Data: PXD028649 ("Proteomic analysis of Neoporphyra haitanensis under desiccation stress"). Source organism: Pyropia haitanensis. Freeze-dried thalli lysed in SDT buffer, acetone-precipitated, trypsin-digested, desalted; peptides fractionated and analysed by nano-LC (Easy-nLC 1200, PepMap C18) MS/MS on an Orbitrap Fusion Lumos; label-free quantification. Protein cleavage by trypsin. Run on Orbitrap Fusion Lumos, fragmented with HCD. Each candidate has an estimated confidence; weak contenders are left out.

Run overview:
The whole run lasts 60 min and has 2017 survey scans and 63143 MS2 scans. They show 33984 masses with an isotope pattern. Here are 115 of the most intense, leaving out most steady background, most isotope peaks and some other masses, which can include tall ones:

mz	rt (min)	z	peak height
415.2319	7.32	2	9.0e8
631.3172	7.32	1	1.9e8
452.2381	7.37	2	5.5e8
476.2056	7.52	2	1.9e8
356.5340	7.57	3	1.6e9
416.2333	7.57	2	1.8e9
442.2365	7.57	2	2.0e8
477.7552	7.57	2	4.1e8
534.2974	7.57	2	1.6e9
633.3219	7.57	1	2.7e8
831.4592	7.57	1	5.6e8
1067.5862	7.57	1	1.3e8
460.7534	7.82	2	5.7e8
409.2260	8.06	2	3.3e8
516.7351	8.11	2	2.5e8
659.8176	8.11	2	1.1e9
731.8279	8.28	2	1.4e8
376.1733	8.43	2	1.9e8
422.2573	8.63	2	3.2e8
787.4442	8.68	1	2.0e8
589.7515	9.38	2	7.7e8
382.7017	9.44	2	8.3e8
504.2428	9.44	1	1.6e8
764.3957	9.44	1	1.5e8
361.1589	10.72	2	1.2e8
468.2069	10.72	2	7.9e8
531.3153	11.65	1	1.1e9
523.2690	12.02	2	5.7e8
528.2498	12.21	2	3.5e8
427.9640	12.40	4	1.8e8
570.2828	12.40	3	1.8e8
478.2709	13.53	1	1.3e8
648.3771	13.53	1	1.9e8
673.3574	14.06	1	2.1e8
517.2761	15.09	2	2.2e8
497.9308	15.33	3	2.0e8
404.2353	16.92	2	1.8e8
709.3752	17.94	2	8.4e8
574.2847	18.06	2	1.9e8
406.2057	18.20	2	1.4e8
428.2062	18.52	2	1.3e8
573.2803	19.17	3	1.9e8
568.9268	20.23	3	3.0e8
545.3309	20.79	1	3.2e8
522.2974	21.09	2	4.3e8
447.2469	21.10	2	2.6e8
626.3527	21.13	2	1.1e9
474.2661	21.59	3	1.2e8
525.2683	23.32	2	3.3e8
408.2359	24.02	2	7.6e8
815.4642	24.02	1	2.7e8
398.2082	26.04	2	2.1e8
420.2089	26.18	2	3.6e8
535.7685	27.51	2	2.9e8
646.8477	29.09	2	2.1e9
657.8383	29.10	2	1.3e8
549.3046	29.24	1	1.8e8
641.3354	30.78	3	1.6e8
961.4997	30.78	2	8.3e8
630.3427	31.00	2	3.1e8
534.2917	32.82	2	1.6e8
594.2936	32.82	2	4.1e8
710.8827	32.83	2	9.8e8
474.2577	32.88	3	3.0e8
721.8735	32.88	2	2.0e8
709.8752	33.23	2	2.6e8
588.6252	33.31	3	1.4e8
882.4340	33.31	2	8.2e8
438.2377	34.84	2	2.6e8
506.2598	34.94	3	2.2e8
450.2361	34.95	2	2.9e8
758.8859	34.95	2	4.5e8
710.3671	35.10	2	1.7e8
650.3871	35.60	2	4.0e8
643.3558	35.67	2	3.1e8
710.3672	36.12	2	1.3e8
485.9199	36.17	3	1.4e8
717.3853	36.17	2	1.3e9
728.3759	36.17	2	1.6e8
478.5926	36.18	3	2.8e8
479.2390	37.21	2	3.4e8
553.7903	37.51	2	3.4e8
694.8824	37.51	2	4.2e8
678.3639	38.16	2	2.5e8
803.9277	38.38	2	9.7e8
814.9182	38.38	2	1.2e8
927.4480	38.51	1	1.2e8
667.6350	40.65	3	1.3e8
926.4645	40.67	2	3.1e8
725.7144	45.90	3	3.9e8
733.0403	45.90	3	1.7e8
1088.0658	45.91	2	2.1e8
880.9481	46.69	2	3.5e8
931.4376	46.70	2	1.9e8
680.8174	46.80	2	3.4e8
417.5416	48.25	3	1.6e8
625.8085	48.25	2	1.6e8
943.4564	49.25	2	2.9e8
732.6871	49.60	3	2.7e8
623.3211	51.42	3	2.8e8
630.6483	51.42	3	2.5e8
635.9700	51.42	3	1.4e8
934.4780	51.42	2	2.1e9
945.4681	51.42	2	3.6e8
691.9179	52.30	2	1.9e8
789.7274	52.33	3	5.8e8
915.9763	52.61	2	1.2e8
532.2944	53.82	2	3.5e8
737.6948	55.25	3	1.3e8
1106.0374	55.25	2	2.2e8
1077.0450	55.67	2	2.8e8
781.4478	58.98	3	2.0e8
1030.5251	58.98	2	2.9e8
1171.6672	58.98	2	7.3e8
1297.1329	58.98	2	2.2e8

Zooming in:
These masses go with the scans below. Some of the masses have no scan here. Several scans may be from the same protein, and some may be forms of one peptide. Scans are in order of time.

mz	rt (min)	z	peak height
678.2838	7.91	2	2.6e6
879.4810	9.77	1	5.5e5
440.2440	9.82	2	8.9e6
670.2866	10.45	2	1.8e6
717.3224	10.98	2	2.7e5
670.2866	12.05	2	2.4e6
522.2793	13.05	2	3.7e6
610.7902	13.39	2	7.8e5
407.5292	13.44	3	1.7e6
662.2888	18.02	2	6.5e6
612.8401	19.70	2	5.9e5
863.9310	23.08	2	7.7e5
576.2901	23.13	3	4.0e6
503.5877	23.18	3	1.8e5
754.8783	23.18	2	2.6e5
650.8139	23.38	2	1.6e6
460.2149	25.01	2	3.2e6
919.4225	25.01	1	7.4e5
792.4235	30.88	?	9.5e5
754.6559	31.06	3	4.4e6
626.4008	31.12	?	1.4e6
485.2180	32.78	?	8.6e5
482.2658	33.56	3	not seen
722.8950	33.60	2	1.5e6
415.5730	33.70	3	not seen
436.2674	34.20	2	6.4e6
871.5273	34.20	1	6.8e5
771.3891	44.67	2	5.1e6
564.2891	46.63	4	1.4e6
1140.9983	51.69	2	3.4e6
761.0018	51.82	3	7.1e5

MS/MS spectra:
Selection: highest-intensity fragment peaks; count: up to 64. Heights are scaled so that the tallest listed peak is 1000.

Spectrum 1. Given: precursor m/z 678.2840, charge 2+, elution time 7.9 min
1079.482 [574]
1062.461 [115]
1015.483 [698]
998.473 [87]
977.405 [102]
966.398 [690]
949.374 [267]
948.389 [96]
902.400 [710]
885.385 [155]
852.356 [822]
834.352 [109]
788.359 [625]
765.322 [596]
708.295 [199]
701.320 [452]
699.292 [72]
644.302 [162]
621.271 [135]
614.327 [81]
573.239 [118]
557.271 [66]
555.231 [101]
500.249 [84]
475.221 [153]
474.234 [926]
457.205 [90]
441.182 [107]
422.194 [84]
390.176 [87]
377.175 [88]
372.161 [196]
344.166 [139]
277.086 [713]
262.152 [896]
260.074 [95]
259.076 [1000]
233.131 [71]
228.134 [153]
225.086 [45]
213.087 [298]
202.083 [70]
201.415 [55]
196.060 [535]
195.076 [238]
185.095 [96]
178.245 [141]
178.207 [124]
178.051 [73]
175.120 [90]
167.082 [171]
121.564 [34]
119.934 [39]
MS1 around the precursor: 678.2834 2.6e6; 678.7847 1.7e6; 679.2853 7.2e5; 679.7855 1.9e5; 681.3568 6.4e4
Putative peptide: EM(ox)LNSGSM(ox)PDSR (99%)
From: Sulfate adenylyltransferase (atps, Q60FC6, Pyropia yezoensis)
Fragment matches:
- 175.120: y1
- 202.083: internal NS
- 213.087: b2-CH4SO
- 228.134: internal LN
- 259.076: b2-H2O
- 262.152: y2
- 277.086: b2
- 372.161: b3-H2O
- 377.175: y3
- 390.176: b3
- 457.205: y4-NH3
- 474.234: y4
- 557.271: y5-CH4SO
- 573.239: b5-H2O
- 621.271: y5
- 644.302: y6-CH4SO
- 701.320: y7-CH4SO
- 708.295: y6
- 765.322: y7
- 788.359: y8-CH4SO
- 834.352: y8-H2O
- 852.356: y8
- 902.400: y9-CH4SO
- 948.389: y9-H2O
- 949.374: y9-NH3
- 966.398: y9
- 1015.483: y10-CH4SO
- 1062.461: y10-NH3
- 1079.482: y10

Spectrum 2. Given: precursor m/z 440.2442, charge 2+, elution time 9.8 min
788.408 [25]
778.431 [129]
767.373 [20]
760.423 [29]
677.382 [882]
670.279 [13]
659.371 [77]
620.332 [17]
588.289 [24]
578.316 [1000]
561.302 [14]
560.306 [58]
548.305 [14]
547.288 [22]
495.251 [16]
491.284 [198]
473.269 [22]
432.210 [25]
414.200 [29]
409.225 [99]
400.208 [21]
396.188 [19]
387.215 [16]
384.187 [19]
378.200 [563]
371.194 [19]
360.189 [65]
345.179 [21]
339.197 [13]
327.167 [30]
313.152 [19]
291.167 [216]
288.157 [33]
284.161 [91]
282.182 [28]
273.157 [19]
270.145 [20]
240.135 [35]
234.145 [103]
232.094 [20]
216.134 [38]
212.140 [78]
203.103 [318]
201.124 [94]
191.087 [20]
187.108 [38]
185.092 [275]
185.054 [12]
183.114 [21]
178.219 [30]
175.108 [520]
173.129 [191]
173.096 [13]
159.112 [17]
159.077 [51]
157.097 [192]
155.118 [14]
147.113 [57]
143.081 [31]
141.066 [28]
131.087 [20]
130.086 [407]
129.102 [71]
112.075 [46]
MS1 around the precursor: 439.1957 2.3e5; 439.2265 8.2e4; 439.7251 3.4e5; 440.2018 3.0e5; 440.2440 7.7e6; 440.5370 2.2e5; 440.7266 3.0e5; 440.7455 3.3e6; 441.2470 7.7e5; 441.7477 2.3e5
Putative peptide: TTVSISGSK (99%)
From: Sulfate adenylyltransferase (atps, Q60FC6, Pyropia yezoensis)
Fragment matches:
- 129.102: y1-H2O
- 130.086: y1-NH3
- 147.113: y1
- 159.112: internal VS-CO
- 173.129: internal TV-CO
- 175.108: a2
- 183.114: internal TV-H2O
- 185.092: b2-H2O
- 187.108: internal VS
- 201.124: internal TV
- 203.103: b2
- 216.134: y2-H2O
- 232.094: internal SGS
- 234.145: y2
- 270.145: internal TVS-H2O
- 273.157: y3-H2O
- 284.161: b3-H2O
- 288.157: internal TVS
- 291.167: y3
- 339.197: y7++
- 345.179: internal SISG
- 360.189: y4-H2O
- 371.194: b4-H2O
- 378.200: y4
- 473.269: y5-H2O
- 491.284: y5
- 560.306: y6-H2O
- 578.316: y6
- 659.371: y7-H2O
- 677.382: y7
- 760.423: y8-H2O
- 778.431: y8

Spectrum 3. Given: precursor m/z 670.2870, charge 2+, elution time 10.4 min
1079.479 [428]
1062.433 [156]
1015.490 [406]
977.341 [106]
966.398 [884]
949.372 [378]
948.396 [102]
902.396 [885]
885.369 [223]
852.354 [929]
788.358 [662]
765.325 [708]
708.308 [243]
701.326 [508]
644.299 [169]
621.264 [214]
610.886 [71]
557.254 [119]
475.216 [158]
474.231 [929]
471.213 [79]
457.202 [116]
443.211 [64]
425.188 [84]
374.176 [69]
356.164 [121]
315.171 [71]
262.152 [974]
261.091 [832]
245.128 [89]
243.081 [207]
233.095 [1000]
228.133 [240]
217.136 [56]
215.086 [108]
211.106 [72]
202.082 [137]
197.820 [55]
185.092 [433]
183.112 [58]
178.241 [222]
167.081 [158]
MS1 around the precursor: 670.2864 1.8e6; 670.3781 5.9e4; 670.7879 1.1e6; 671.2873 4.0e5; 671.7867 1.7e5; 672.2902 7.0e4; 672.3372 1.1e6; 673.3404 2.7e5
Against scan 1, this peptide measures about 15.99 Da lighter. Shared peaks include that scan's y2, y4, y5, y6, y7, y8, y9 and y10. Moved by the same mass: scan 1's b2 to 261.091, b3 to 374.176.
Putative peptide: EMLNSGSM(ox)PDSR (99%)
From: Sulfate adenylyltransferase (atps, Q60FC6, Pyropia yezoensis)
Fragment matches:
- 202.082: internal NS
- 228.133: internal LN
- 233.095: a2
- 243.081: b2-H2O
- 245.128: y2-NH3
- 261.091: b2
- 262.152: y2
- 356.164: b3-H2O
- 374.176: b3
- 457.202: y4-NH3
- 474.231: y4
- 621.264: y5
- 644.299: y6-CH4SO
- 701.326: y7-CH4SO
- 708.308: y6
- 765.325: y7
- 788.358: y8-CH4SO
- 852.354: y8
- 902.396: y9-CH4SO
- 948.396: y9-H2O
- 949.372: y9-NH3
- 966.398: y9
- 1015.490: y10-CH4SO
- 1079.479: y10

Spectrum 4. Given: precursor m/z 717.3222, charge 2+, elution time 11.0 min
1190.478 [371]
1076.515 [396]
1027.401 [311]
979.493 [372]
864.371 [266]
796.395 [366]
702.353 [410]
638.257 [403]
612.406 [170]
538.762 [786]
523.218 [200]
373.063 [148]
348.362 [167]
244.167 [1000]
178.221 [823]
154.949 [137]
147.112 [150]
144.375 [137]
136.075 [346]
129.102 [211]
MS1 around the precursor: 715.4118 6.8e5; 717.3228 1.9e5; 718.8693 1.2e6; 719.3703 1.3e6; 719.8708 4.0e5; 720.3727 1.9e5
Putative peptide: AAADGHDPEYYPK (90%)
From: Uncharacterized protein (I4F81_005084, A0ACC3BWU5, Pyropia yezoensis)
Fragment matches:
- 129.102: y1-H2O
- 136.075: immonium Y
- 147.112: y1
- 244.167: y2
- 523.218: b6
- 638.257: b7
- 796.395: y6
- 1027.401: b10
- 1190.478: b11

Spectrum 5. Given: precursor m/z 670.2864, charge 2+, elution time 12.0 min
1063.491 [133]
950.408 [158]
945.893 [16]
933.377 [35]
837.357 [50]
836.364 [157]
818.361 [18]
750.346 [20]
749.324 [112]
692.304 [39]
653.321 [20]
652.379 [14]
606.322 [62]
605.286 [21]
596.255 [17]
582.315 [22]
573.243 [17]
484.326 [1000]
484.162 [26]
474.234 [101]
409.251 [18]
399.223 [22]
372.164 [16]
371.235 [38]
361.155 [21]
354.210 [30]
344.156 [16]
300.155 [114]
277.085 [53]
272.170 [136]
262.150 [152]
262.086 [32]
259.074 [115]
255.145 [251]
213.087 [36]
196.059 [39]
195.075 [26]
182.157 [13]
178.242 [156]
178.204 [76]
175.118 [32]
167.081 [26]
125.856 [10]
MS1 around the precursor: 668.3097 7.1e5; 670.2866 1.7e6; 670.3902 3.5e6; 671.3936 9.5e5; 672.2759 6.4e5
Against scan 1, this peptide measures about 16.00 Da lighter. Recurring here: scan 1's b2, y1, y2 and y4. Shifted by that mass: scan 1's y6 to 692.304, y7 to 749.324, y8 to 836.364, y9 to 950.408, y10 to 1063.491.
Putative peptide: EM(ox)LNSGSMPDSR (99%)
From: Sulfate adenylyltransferase (atps, Q60FC6, Pyropia yezoensis)
Fragment matches:
- 175.118: y1
- 213.087: b2-CH4SO
- 259.074: b2-H2O
- 262.150: y2
- 277.085: b2
- 372.164: b3-H2O
- 474.234: y4
- 573.243: b5-H2O
- 692.304: y6
- 749.324: y7
- 818.361: y8-H2O
- 836.364: y8
- 933.377: y9-NH3
- 950.408: y9
- 1063.491: y10

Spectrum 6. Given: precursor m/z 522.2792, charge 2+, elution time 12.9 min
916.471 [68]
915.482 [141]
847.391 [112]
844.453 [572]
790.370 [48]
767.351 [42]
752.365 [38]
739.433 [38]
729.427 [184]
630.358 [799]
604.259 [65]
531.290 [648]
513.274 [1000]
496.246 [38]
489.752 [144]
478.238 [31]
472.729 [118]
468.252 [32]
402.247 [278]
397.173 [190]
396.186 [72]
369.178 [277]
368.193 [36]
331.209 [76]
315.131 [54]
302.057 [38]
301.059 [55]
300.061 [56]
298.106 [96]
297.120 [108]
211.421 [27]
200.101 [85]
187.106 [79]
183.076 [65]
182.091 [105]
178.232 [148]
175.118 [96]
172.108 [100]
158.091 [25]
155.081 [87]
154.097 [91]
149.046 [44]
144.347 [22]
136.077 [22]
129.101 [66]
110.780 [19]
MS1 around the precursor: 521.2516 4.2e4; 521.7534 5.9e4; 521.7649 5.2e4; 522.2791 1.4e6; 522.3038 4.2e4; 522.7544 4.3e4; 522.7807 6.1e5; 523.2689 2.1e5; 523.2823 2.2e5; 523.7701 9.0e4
Putative peptide: AGADVGVEVAR (85%) / AGADVVGEVAR (5%)
The peaks leave doubt about the order of one residue pair.
From: Uncharacterized protein (I4F81_011347, A0ACC3CG13, Pyropia yezoensis)
Fragment matches, taking the likeliest candidate:
- 158.091: y1-NH3
- 172.108: a3
- 175.118: y1
- 182.091: b3-H2O
- 200.101: b3
- 297.120: b4-H2O
- 315.131: b4
- 396.186: b5-H2O
- 478.238: y10-NH3++
- 513.274: prec-H2O++
- 630.358: y6
- 729.427: y7
- 844.453: y8
- 915.482: y9

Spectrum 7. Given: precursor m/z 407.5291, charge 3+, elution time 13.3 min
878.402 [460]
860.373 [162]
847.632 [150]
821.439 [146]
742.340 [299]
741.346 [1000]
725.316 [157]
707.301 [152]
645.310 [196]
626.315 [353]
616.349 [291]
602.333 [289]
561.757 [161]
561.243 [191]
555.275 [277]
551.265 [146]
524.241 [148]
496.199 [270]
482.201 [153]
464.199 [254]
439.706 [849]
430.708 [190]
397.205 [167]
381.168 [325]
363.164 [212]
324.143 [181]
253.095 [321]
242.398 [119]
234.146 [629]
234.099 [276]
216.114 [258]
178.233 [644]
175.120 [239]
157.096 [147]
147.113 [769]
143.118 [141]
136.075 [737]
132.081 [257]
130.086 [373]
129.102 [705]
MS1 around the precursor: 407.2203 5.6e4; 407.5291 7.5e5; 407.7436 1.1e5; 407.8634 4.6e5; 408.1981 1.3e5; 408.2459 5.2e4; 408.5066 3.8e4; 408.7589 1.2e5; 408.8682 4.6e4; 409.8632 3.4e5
Putative peptide: VGWHDAGTYSK (99%)
From: Cytosolic ascorbate peroxidase (APX, B3VT95, Pyropia haitanensis)
Fragment matches:
- 129.102: a2
- 130.086: y1-NH3
- 136.075: immonium Y
- 147.113: y1
- 157.096: b2
- 234.146: y2
- 253.095: internal HD
- 324.143: internal WH
- 381.168: internal GWH
- 397.205: y3
- 439.706: y8++
- 524.241: y9-NH3++
- 555.275: y5
- 626.315: y6
- 741.346: y7
- 860.373: y8-H2O
- 878.402: y8

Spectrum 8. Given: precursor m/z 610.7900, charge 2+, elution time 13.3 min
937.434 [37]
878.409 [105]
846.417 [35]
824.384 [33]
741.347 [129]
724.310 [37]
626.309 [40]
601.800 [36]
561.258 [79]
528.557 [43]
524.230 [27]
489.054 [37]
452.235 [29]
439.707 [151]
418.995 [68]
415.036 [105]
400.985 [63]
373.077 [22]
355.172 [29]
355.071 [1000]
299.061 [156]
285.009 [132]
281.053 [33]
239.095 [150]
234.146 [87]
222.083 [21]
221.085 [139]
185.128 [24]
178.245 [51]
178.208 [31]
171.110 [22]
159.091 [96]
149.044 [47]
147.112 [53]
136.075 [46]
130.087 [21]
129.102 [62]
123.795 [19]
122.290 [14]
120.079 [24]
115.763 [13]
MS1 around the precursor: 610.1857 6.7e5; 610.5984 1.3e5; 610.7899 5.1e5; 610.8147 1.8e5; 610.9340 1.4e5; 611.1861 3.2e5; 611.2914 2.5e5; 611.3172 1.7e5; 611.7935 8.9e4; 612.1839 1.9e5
Same neutral mass as scan 7, at another charge and at about the same time. The peaks in common include scan 7's y1, y2, y6, y7, y8 and y8++.
Putative peptide: VGWHDAGTYSK (99%)
From: Cytosolic ascorbate peroxidase (APX, B3VT95, Pyropia haitanensis)
Fragment matches:
- 129.102: a2
- 130.087: y1-NH3
- 136.075: immonium Y
- 147.112: y1
- 159.091: immonium W
- 234.146: y2
- 439.707: y8++
- 524.230: y9-NH3++
- 561.258: y10++
- 626.309: y6
- 724.310: y7-NH3
- 741.347: y7
- 824.384: b8
- 878.409: y8

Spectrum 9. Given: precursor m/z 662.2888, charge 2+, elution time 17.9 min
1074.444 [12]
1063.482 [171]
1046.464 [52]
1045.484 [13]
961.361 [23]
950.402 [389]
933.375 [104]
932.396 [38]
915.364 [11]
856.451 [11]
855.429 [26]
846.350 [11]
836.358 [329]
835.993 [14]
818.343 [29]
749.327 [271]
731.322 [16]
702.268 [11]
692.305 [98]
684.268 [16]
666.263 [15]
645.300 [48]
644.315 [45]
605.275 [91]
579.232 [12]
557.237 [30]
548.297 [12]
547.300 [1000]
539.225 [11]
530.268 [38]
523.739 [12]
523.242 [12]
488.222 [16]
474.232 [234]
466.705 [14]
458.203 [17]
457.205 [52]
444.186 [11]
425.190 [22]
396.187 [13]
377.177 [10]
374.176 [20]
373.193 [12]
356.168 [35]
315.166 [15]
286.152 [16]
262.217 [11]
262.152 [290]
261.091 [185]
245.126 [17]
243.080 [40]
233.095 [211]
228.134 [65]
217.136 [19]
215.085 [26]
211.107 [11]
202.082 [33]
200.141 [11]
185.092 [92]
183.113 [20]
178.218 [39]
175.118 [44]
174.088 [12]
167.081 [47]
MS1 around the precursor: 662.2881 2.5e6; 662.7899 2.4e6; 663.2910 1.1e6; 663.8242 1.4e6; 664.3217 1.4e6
Relative to scan 5, this peptide measures about 16.00 Da lighter. Recurring here: scan 5's y1, y2, y4, y6, y7, y8, y9 and y10. Moved by the same mass: that scan's b2 to 261.091.
Putative peptide: EMLNSGSMPDSR (99%)
From: Sulfate adenylyltransferase (atps, Q60FC6, Pyropia yezoensis)
Fragment matches:
- 174.088: internal NS-CO
- 175.118: y1
- 200.141: internal LN-CO
- 202.082: internal NS
- 228.134: internal LN
- 233.095: a2
- 243.080: b2-H2O
- 245.126: y2-NH3
- 261.091: b2
- 262.152: y2
- 315.166: internal LNS
- 356.168: b3-H2O
- 374.176: b3
- 377.177: y3
- 457.205: y4-NH3
- 474.232: y4
- 488.222: b4
- 523.242: y10-H2O++
- 523.739: y10-NH3++
- 557.237: b5-H2O
- 605.275: y5
- 692.305: y6
- 731.322: y7-H2O
- 749.327: y7
- 818.343: y8-H2O
- 836.358: y8
- 932.396: y9-H2O
- 933.375: y9-NH3
- 950.402: y9
- 1045.484: y10-H2O
- 1046.464: y10-NH3
- 1063.482: y10

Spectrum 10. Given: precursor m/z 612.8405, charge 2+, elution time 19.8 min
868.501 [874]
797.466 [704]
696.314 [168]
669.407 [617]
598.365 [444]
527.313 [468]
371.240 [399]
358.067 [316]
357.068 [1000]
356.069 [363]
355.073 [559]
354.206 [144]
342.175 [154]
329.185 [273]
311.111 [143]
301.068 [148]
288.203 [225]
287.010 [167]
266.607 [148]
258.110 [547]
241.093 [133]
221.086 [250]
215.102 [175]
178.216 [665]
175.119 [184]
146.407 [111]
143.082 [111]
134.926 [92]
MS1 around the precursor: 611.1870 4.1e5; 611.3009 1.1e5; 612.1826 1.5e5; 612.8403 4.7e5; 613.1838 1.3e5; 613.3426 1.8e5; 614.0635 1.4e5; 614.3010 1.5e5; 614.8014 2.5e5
Putative peptide: AADVAQAAGVPVR (99%)
From: Uncharacterized protein (I4F81_007010, A0ACC3C2W4, Pyropia yezoensis)
Fragment matches:
- 143.082: b2
- 175.119: y1
- 215.102: internal DV
- 258.110: b3
- 342.175: internal AQAA
- 371.240: y3
- 598.365: y6
- 669.407: y7
- 797.466: y8
- 868.501: y9

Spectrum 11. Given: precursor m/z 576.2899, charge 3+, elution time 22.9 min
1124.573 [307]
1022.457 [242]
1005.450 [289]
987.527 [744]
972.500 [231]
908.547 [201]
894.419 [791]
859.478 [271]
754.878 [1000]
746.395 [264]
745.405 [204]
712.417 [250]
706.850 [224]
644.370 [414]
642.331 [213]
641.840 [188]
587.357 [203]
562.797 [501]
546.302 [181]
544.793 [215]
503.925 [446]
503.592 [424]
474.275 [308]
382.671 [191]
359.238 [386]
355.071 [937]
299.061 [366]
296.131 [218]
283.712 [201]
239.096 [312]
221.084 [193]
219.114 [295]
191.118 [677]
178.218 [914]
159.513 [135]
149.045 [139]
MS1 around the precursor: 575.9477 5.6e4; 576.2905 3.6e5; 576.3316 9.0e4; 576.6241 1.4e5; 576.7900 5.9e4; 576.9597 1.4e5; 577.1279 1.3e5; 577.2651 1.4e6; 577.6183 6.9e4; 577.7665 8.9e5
Putative peptide: FAPESAHGANTGLDIAR (99%)
From: Cytosolic ascorbate peroxidase (APX, B3VT95, Pyropia haitanensis)
Fragment matches:
- 191.118: a2
- 219.114: b2
- 359.238: y3
- 474.275: y4
- 503.592: y15+++
- 503.925: y15+++ isotope
- 562.797: y11++
- 587.357: y5
- 641.840: y13++
- 644.370: y6
- 754.878: y15++
- 859.478: y8
- 987.527: y10
- 1124.573: y11

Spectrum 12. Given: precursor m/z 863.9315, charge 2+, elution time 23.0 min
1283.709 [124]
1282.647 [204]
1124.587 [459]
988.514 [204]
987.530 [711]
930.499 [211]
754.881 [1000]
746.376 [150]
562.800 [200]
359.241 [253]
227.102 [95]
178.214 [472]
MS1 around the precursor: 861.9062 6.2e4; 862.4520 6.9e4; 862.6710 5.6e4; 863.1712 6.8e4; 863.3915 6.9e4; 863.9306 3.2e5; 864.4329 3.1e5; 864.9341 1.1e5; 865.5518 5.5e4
The same neutral mass as scan 11, at another charge and at about the same time. The peaks in common include that scan's y3, y10, y11, y11++ and y15++.
Putative peptide: FAPESAHGANTGLDIAR (90%)
From: Cytosolic ascorbate peroxidase (APX, B3VT95, Pyropia haitanensis)
Fragment matches:
- 227.102: internal PE
- 359.241: y3
- 562.800: y11++
- 746.376: y15-NH3++
- 754.881: y15++
- 930.499: y9
- 987.530: y10
- 1124.587: y11
- 1282.647: y13

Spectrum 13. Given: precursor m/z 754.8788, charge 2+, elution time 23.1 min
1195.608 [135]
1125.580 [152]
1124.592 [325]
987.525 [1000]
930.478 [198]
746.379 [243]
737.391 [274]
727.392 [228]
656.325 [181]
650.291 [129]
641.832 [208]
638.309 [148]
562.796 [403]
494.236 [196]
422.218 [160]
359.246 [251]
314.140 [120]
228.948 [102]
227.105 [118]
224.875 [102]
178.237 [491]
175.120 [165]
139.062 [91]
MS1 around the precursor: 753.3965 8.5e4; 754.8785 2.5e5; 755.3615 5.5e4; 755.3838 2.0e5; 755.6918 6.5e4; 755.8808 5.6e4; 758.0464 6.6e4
Relative to scan 11, this peptide measures about 218.10 Da lighter. Recurring here: scan 11's y3, y10, y11, y11++ and y13++.
Putative peptide: PESAHGANTGLDIAR (99%)
From: Cytosolic ascorbate peroxidase (APX, B3VT95, Pyropia haitanensis)
Fragment matches:
- 175.120: y1
- 227.105: b2
- 314.140: b3
- 359.246: y3
- 562.796: y11++
- 641.832: y13++
- 650.291: b7
- 746.379: prec-NH3++
- 987.525: y10
- 1124.592: y11
- 1195.608: y12

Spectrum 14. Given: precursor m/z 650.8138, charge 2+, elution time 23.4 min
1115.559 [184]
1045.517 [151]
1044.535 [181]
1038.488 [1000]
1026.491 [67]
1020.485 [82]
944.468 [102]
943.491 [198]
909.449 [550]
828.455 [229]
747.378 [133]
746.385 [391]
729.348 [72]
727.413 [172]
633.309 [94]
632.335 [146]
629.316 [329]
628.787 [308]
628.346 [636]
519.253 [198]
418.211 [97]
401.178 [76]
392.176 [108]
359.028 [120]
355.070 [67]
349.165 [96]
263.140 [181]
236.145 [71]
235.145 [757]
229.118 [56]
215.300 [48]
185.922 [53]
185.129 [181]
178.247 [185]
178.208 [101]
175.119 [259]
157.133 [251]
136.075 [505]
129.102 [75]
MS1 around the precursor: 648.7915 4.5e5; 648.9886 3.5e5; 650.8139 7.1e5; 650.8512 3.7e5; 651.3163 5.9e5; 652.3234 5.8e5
Putative peptide: YVEYNLTQDR (99%)
From: Uncharacterized protein (I4F81_005084, A0ACC3BWU5, Pyropia yezoensis)
Fragment matches:
- 136.075: immonium Y
- 175.119: y1
- 229.118: internal VE
- 235.145: a2
- 236.145: a2 isotope
- 263.140: b2
- 392.176: b3
- 401.178: y3-NH3
- 418.211: y3
- 519.253: y4
- 632.335: y5
- 729.348: y6-NH3
- 746.385: y6
- 909.449: y7
- 1020.485: y8-H2O
- 1038.488: y8

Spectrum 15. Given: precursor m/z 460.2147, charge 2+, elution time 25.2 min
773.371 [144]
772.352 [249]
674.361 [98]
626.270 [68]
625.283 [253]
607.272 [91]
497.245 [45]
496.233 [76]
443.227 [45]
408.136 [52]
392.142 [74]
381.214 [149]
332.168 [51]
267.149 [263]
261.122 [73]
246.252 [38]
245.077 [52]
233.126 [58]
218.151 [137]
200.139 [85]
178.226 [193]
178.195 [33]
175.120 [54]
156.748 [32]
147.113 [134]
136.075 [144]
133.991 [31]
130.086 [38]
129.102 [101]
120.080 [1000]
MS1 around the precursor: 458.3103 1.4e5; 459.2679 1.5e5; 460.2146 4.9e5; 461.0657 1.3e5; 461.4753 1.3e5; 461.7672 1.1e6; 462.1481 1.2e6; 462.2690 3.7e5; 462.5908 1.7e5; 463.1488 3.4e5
Putative peptide: FFEDYAK (99%)
From: Cytosolic ascorbate peroxidase (APX, B3VT95, Pyropia haitanensis)
Fragment matches:
- 120.080: immonium F
- 129.102: y1-H2O
- 130.086: y1-NH3
- 136.075: immonium Y
- 147.113: y1
- 200.139: y2-H2O
- 218.151: y2
- 245.077: internal ED
- 267.149: a2
- 381.214: y3
- 392.142: internal FED
- 607.272: y5-H2O
- 625.283: y5
- 772.352: y6

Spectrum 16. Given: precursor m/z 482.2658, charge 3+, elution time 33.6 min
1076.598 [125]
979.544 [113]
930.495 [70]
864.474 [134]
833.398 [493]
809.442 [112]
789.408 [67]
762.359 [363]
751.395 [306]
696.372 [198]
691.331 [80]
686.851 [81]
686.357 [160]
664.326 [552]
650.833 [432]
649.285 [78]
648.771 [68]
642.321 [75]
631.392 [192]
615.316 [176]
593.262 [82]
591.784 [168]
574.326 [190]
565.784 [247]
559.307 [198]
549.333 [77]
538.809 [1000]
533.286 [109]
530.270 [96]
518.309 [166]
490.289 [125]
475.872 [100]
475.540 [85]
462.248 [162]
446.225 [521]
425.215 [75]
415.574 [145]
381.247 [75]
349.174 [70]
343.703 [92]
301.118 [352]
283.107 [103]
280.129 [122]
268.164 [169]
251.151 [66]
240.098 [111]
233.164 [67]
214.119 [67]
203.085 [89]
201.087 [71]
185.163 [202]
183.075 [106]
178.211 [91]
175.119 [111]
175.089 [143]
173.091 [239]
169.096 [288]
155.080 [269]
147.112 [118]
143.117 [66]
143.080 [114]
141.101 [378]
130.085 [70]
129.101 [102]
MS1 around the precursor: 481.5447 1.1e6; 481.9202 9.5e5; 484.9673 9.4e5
Putative peptide: EAPAPGLLHLPSDK (99%)
From: Cytosolic ascorbate peroxidase (APX, B3VT95, Pyropia haitanensis)
Fragment matches:
- 129.101: y1-H2O
- 130.085: y1-NH3
- 147.112: y1
- 173.091: a2
- 175.089: y3++
- 183.075: b2-H2O
- 201.087: b2
- 268.164: internal PGL
- 280.129: b3-H2O
- 349.174: y3
- 381.247: internal PGLL
- 415.574: y12+++
- 446.225: y4
- 490.289: y9++
- 518.309: internal PGLLH
- 538.809: y10++
- 559.307: y5
- 574.326: y11++
- 631.392: internal PGLLHL
- 696.372: y6
- 809.442: y7
- 979.544: y9
- 1076.598: y10

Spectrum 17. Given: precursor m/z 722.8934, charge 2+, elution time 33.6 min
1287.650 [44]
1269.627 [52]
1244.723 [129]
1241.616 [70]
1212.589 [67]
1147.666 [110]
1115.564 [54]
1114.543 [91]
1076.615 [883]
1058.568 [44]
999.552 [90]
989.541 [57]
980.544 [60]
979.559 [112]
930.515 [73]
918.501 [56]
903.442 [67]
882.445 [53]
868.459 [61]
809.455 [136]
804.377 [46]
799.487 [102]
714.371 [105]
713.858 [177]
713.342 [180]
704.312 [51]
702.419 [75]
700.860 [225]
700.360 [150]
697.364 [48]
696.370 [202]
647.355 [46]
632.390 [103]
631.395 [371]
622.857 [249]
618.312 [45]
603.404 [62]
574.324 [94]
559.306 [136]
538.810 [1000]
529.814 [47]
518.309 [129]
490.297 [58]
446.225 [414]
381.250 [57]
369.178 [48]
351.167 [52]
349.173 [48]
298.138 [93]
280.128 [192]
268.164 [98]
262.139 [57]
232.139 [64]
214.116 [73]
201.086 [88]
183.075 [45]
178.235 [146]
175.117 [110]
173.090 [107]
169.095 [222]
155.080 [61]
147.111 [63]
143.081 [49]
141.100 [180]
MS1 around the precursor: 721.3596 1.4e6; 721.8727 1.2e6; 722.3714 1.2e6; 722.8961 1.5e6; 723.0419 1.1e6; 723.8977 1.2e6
The same neutral mass as scan 16, in a different charge state and at about the same time. Shared peaks include scan 16's y4, y5, y6, y7, y9, y10, y10++ and y11++.
Putative peptide: EAPAPGLLHLPSDK (99%)
From: Cytosolic ascorbate peroxidase (APX, B3VT95, Pyropia haitanensis)
Fragment matches:
- 147.111: y1
- 173.090: a2
- 183.075: b2-H2O
- 201.086: b2
- 262.139: y2
- 268.164: internal PGL
- 280.128: b3-H2O
- 298.138: b3
- 349.173: y3
- 351.167: b4-H2O
- 369.178: b4
- 381.250: internal PGLL
- 446.225: y4
- 518.309: internal PGLLH
- 529.814: y10-H2O++
- 538.810: y10++
- 559.306: y5
- 574.324: y11++
- 622.857: y12++
- 631.395: internal PGLLHL
- 696.370: y6
- 714.371: prec-NH3++
- 809.455: y7
- 868.459: b9-H2O
- 979.559: y9
- 999.552: b10
- 1076.615: y10
- 1147.666: y11
- 1244.723: y12

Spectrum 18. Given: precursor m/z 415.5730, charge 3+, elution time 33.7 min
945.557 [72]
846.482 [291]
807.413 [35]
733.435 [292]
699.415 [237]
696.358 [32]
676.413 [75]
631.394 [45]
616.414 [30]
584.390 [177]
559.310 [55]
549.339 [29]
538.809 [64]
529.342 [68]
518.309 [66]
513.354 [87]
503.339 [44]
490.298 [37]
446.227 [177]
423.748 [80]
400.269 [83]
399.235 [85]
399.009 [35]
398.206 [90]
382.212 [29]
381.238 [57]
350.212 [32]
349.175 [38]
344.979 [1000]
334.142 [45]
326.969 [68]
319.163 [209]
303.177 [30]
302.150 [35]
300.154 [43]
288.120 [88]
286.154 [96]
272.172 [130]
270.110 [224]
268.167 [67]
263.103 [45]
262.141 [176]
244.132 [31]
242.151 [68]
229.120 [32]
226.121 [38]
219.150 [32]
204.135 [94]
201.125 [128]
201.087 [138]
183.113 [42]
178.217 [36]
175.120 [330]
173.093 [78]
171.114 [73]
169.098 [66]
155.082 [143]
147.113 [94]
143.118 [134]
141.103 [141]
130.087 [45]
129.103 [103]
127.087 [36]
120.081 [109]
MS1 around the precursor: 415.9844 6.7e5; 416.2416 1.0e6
Against scan 17, this peptide measures about 200.08 Da lighter. The peaks in common include scan 17's y1, y2, y3, y4, y5, y6 and y10++. Moved by the same mass: scan 17's b4 to 169.098 (b2 here).
Putative peptide: PAPGLLHLPSDK (90%)
From: Cytosolic ascorbate peroxidase (APX, B3VT95, Pyropia haitanensis)
Fragment matches:
- 129.103: y1-H2O
- 130.087: y1-NH3
- 141.103: a2
- 147.113: y1
- 169.098: b2
- 244.132: y2-H2O
- 262.141: y2
- 349.175: y3
- 446.227: y4
- 538.809: y10++
- 549.339: b6
- 559.310: y5
- 696.358: y6

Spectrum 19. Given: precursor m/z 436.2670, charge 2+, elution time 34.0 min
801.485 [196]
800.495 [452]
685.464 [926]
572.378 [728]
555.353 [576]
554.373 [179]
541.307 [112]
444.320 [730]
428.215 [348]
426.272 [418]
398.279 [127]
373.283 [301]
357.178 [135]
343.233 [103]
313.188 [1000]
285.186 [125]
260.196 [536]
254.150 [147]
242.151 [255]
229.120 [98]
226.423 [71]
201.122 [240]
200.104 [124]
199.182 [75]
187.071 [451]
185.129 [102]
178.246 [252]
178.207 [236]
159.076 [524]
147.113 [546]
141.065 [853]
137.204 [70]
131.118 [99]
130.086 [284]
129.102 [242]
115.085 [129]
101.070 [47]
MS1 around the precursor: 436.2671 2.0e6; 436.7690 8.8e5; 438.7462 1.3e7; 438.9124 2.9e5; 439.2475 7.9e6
Putative peptide: ADLQALIK (99%)
From: Cytosolic ascorbate peroxidase (APX, B3VT95, Pyropia haitanensis)
Fragment matches:
- 101.070: immonium Q
- 129.102: y1-H2O
- 130.086: y1-NH3
- 147.113: y1
- 159.076: a2
- 185.129: internal AL
- 187.071: b2
- 200.104: internal QA
- 201.122: internal DL-CO
- 229.120: internal DL
- 242.151: internal LQ
- 260.196: y2
- 313.188: internal LQA
- 343.233: y6++
- 357.178: internal DLQ
- 373.283: y3
- 426.272: internal LQAL
- 428.215: b4
- 444.320: y4
- 555.353: y5-NH3
- 572.378: y5
- 685.464: y6
- 800.495: y7

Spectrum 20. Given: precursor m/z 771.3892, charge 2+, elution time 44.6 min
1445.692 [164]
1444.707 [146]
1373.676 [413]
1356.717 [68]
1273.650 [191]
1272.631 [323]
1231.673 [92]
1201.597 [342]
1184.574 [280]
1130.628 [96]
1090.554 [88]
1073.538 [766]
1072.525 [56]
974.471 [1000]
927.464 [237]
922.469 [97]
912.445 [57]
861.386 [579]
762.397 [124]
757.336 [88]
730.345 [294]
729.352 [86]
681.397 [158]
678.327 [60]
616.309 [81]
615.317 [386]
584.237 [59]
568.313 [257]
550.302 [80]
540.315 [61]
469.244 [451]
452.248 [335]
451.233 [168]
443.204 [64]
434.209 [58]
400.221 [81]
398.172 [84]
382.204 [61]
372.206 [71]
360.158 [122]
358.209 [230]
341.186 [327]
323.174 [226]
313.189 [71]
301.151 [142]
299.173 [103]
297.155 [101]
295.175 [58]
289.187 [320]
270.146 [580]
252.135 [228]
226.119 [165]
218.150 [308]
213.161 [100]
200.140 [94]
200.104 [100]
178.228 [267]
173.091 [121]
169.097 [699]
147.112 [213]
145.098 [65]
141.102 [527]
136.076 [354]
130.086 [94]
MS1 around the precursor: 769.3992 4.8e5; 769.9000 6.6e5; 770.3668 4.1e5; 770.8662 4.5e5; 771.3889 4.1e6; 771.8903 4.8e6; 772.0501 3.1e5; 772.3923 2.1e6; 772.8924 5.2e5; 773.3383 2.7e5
Putative peptide: PATAQVLMDYYAAK (99%)
From: Sulfate adenylyltransferase (atps, Q60FC6, Pyropia yezoensis)
Fragment matches:
- 130.086: y1-NH3
- 136.076: immonium Y
- 141.102: a2
- 145.098: internal AT-CO
- 147.112: y1
- 169.097: b2
- 173.091: internal AT
- 200.104: internal AQ
- 200.140: y2-H2O
- 213.161: internal VL
- 218.150: y2
- 252.135: b3-H2O
- 270.146: b3
- 289.187: y3
- 299.173: internal AQV
- 301.151: internal TAQ
- 313.189: a4
- 323.174: b4-H2O
- 341.186: b4
- 360.158: internal LMD
- 398.172: internal YYA
- 400.221: internal TAQV
- 451.233: b5-H2O
- 452.248: y4
- 469.244: b5
- 540.315: a6
- 550.302: b6-H2O
- 568.313: b6
- 615.317: y5
- 678.327: y12-H2O++
- 681.397: b7
- 730.345: y6
- 861.386: y7
- 927.464: b9
- 974.471: y8
- 1072.525: b10-H2O
- 1073.538: y9
- 1184.574: y10-NH3
- 1201.597: y10
- 1272.631: y11
- 1373.676: y12
- 1444.707: y13

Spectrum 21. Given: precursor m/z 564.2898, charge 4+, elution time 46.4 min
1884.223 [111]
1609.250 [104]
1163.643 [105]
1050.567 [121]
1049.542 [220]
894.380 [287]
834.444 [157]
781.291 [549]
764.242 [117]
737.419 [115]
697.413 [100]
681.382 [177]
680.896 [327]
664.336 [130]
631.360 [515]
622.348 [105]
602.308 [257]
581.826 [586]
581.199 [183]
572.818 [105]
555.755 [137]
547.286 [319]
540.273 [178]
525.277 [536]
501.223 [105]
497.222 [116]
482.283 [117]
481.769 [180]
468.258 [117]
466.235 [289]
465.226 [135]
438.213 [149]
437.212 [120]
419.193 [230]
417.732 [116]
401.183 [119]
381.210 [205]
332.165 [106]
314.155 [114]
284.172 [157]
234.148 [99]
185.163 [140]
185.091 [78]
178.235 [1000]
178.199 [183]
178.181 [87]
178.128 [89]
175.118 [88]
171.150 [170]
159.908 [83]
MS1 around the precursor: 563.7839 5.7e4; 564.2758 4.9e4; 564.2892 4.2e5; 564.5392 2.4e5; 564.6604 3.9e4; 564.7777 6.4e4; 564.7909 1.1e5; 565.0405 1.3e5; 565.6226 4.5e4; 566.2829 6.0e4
Putative peptide: M(ox)GFNDAEIVVLSGAHTLGAAHK (90%)
From: Cytosolic ascorbate peroxidase (APX, B3VT95, Pyropia haitanensis)
Fragment matches:
- 284.172: y2
- 417.732: y8++
- 466.235: y5-NH3
- 481.769: y10++
- 525.277: y11++
- 572.818: y12-H2O++
- 581.199: b5
- 581.826: y12++
- 622.348: y13-H2O++
- 631.360: y13++
- 680.896: y14++
- 697.413: y7
- 737.419: y15++
- 764.242: b7-NH3
- 781.291: b7
- 834.444: y8
- 894.380: b8
- 1049.542: y11

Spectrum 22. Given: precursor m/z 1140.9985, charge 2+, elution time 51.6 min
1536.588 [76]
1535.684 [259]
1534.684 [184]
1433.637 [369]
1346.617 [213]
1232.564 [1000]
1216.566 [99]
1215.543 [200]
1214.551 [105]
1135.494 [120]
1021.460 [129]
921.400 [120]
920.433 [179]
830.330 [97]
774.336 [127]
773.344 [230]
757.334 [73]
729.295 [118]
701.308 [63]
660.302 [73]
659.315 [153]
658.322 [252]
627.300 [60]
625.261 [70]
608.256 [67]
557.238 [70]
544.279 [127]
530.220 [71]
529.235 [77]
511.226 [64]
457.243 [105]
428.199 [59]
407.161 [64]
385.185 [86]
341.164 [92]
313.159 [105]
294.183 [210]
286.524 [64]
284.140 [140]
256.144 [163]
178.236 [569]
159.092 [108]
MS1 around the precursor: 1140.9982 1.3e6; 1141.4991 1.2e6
Putative peptide: SGFDGPWTSNPNTFDNSYFK (99%)
From: Cytosolic ascorbate peroxidase (APX, B3VT95, Pyropia haitanensis)
Fragment matches:
- 159.092: immonium W
- 256.144: internal PW-CO
- 284.140: internal PW
- 294.183: y2
- 341.164: internal GPW
- 407.161: b4
- 457.243: y3
- 544.279: y4
- 658.322: y5
- 729.295: b7-H2O
- 773.344: y6
- 920.433: y7
- 1021.460: y8
- 1135.494: y9
- 1214.551: y10-H2O
- 1215.543: y10-NH3
- 1232.564: y10
- 1346.617: y11
- 1433.637: y12
- 1534.684: y13
- 1535.684: y13 isotope

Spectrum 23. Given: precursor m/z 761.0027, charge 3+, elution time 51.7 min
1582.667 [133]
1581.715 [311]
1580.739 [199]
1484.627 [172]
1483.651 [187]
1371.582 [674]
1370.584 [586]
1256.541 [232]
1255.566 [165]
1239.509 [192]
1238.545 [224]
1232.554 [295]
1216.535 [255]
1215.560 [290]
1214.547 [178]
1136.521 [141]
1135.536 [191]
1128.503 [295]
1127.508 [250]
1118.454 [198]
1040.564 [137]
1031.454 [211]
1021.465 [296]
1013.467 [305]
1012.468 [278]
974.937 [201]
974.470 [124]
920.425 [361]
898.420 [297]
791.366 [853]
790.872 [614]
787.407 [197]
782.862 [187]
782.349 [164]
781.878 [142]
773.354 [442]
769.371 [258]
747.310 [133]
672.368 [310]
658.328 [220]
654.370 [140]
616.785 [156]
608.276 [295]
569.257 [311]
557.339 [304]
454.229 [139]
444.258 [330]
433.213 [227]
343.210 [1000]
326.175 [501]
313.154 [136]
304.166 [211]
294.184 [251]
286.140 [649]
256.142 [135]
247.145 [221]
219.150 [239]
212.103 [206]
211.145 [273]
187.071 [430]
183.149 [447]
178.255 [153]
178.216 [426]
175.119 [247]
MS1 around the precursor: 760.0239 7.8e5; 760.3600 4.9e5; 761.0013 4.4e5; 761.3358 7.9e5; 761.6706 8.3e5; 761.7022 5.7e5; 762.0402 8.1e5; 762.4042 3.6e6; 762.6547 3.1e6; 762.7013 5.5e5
Same neutral mass as scan 22, in a different charge state and at about the same time. The peaks in common include that scan's y2, y5, y6, y7, y8 and y10.
Putative peptide: SGFDGPWTSNPNTFDNSYFK (90%)
From: Cytosolic ascorbate peroxidase (APX, B3VT95, Pyropia haitanensis)
Fragment matches:
- 294.184: y2
- 608.276: y10-NH3++
- 616.785: y10++
- 658.328: y5
- 747.310: b7
- 773.354: y6
- 920.425: y7
- 1021.465: y8
- 1128.503: b11-H2O
- 1214.547: y10-H2O
- 1215.560: y10-NH3
- 1232.554: y10

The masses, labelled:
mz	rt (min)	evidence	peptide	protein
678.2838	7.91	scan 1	EM(ox)LNSGSM(ox)PDSR	atps
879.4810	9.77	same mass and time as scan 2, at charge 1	TTVSISGSK	atps
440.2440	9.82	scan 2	TTVSISGSK	atps
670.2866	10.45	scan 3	EMLNSGSM(ox)PDSR	atps
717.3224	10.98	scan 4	AAADGHDPEYYPK	Uncharacterized protein (A0ACC3BWU5)
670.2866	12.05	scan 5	EM(ox)LNSGSMPDSR	atps
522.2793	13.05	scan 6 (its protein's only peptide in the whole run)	AGADVGVEVAR	Uncharacterized protein (A0ACC3CG13) (rests on one peptide)
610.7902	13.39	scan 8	VGWHDAGTYSK	APX
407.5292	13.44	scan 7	VGWHDAGTYSK	APX
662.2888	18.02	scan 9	EMLNSGSMPDSR	atps
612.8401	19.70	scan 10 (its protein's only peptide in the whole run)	AADVAQAAGVPVR	Uncharacterized protein (A0ACC3C2W4) (rests on one peptide)
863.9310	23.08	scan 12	FAPESAHGANTGLDIAR	APX
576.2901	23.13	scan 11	FAPESAHGANTGLDIAR	APX
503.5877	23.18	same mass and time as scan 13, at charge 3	PESAHGANTGLDIAR	APX
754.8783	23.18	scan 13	PESAHGANTGLDIAR	APX
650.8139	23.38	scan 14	YVEYNLTQDR	Uncharacterized protein (A0ACC3BWU5)
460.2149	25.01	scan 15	FFEDYAK	APX
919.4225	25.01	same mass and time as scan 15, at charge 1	FFEDYAK	APX
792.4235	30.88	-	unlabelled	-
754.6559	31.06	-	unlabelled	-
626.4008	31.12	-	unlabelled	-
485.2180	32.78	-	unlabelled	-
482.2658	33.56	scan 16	EAPAPGLLHLPSDK	APX
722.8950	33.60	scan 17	EAPAPGLLHLPSDK	APX
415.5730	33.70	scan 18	PAPGLLHLPSDK	APX
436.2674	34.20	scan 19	ADLQALIK	APX
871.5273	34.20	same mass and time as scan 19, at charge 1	ADLQALIK	APX
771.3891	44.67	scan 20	PATAQVLMDYYAAK	atps
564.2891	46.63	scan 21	M(ox)GFNDAEIVVLSGAHTLGAAHK	APX
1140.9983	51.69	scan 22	SGFDGPWTSNPNTFDNSYFK	APX
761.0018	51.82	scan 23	SGFDGPWTSNPNTFDNSYFK	APX

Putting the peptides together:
- Scans 1, 2, 3, 5, 9 and 20: 3 peptides of Sulfate adenylyltransferase (atps, Q60FC6, Pyropia yezoensis). These scans cover residues 375-383, 386-397 and 401-414 of its 420 residues.
- Scans 4 and 14: 2 peptides of Uncharacterized protein (I4F81_005084, A0ACC3BWU5, Pyropia yezoensis). These scans cover residues 240-252 and 330-339 of its 390 residues.
- Scans 7, 8, 11, 12, 13, 15, 16, 17, 18, 19, 21, 22 and 23: 9 peptides of Cytosolic ascorbate peroxidase (APX, B3VT95, Pyropia haitanensis). These scans cover residues 11-18, 29-39, 52-68, 140-161, 164-183, 188-201 and 223-229 of its 242 residues.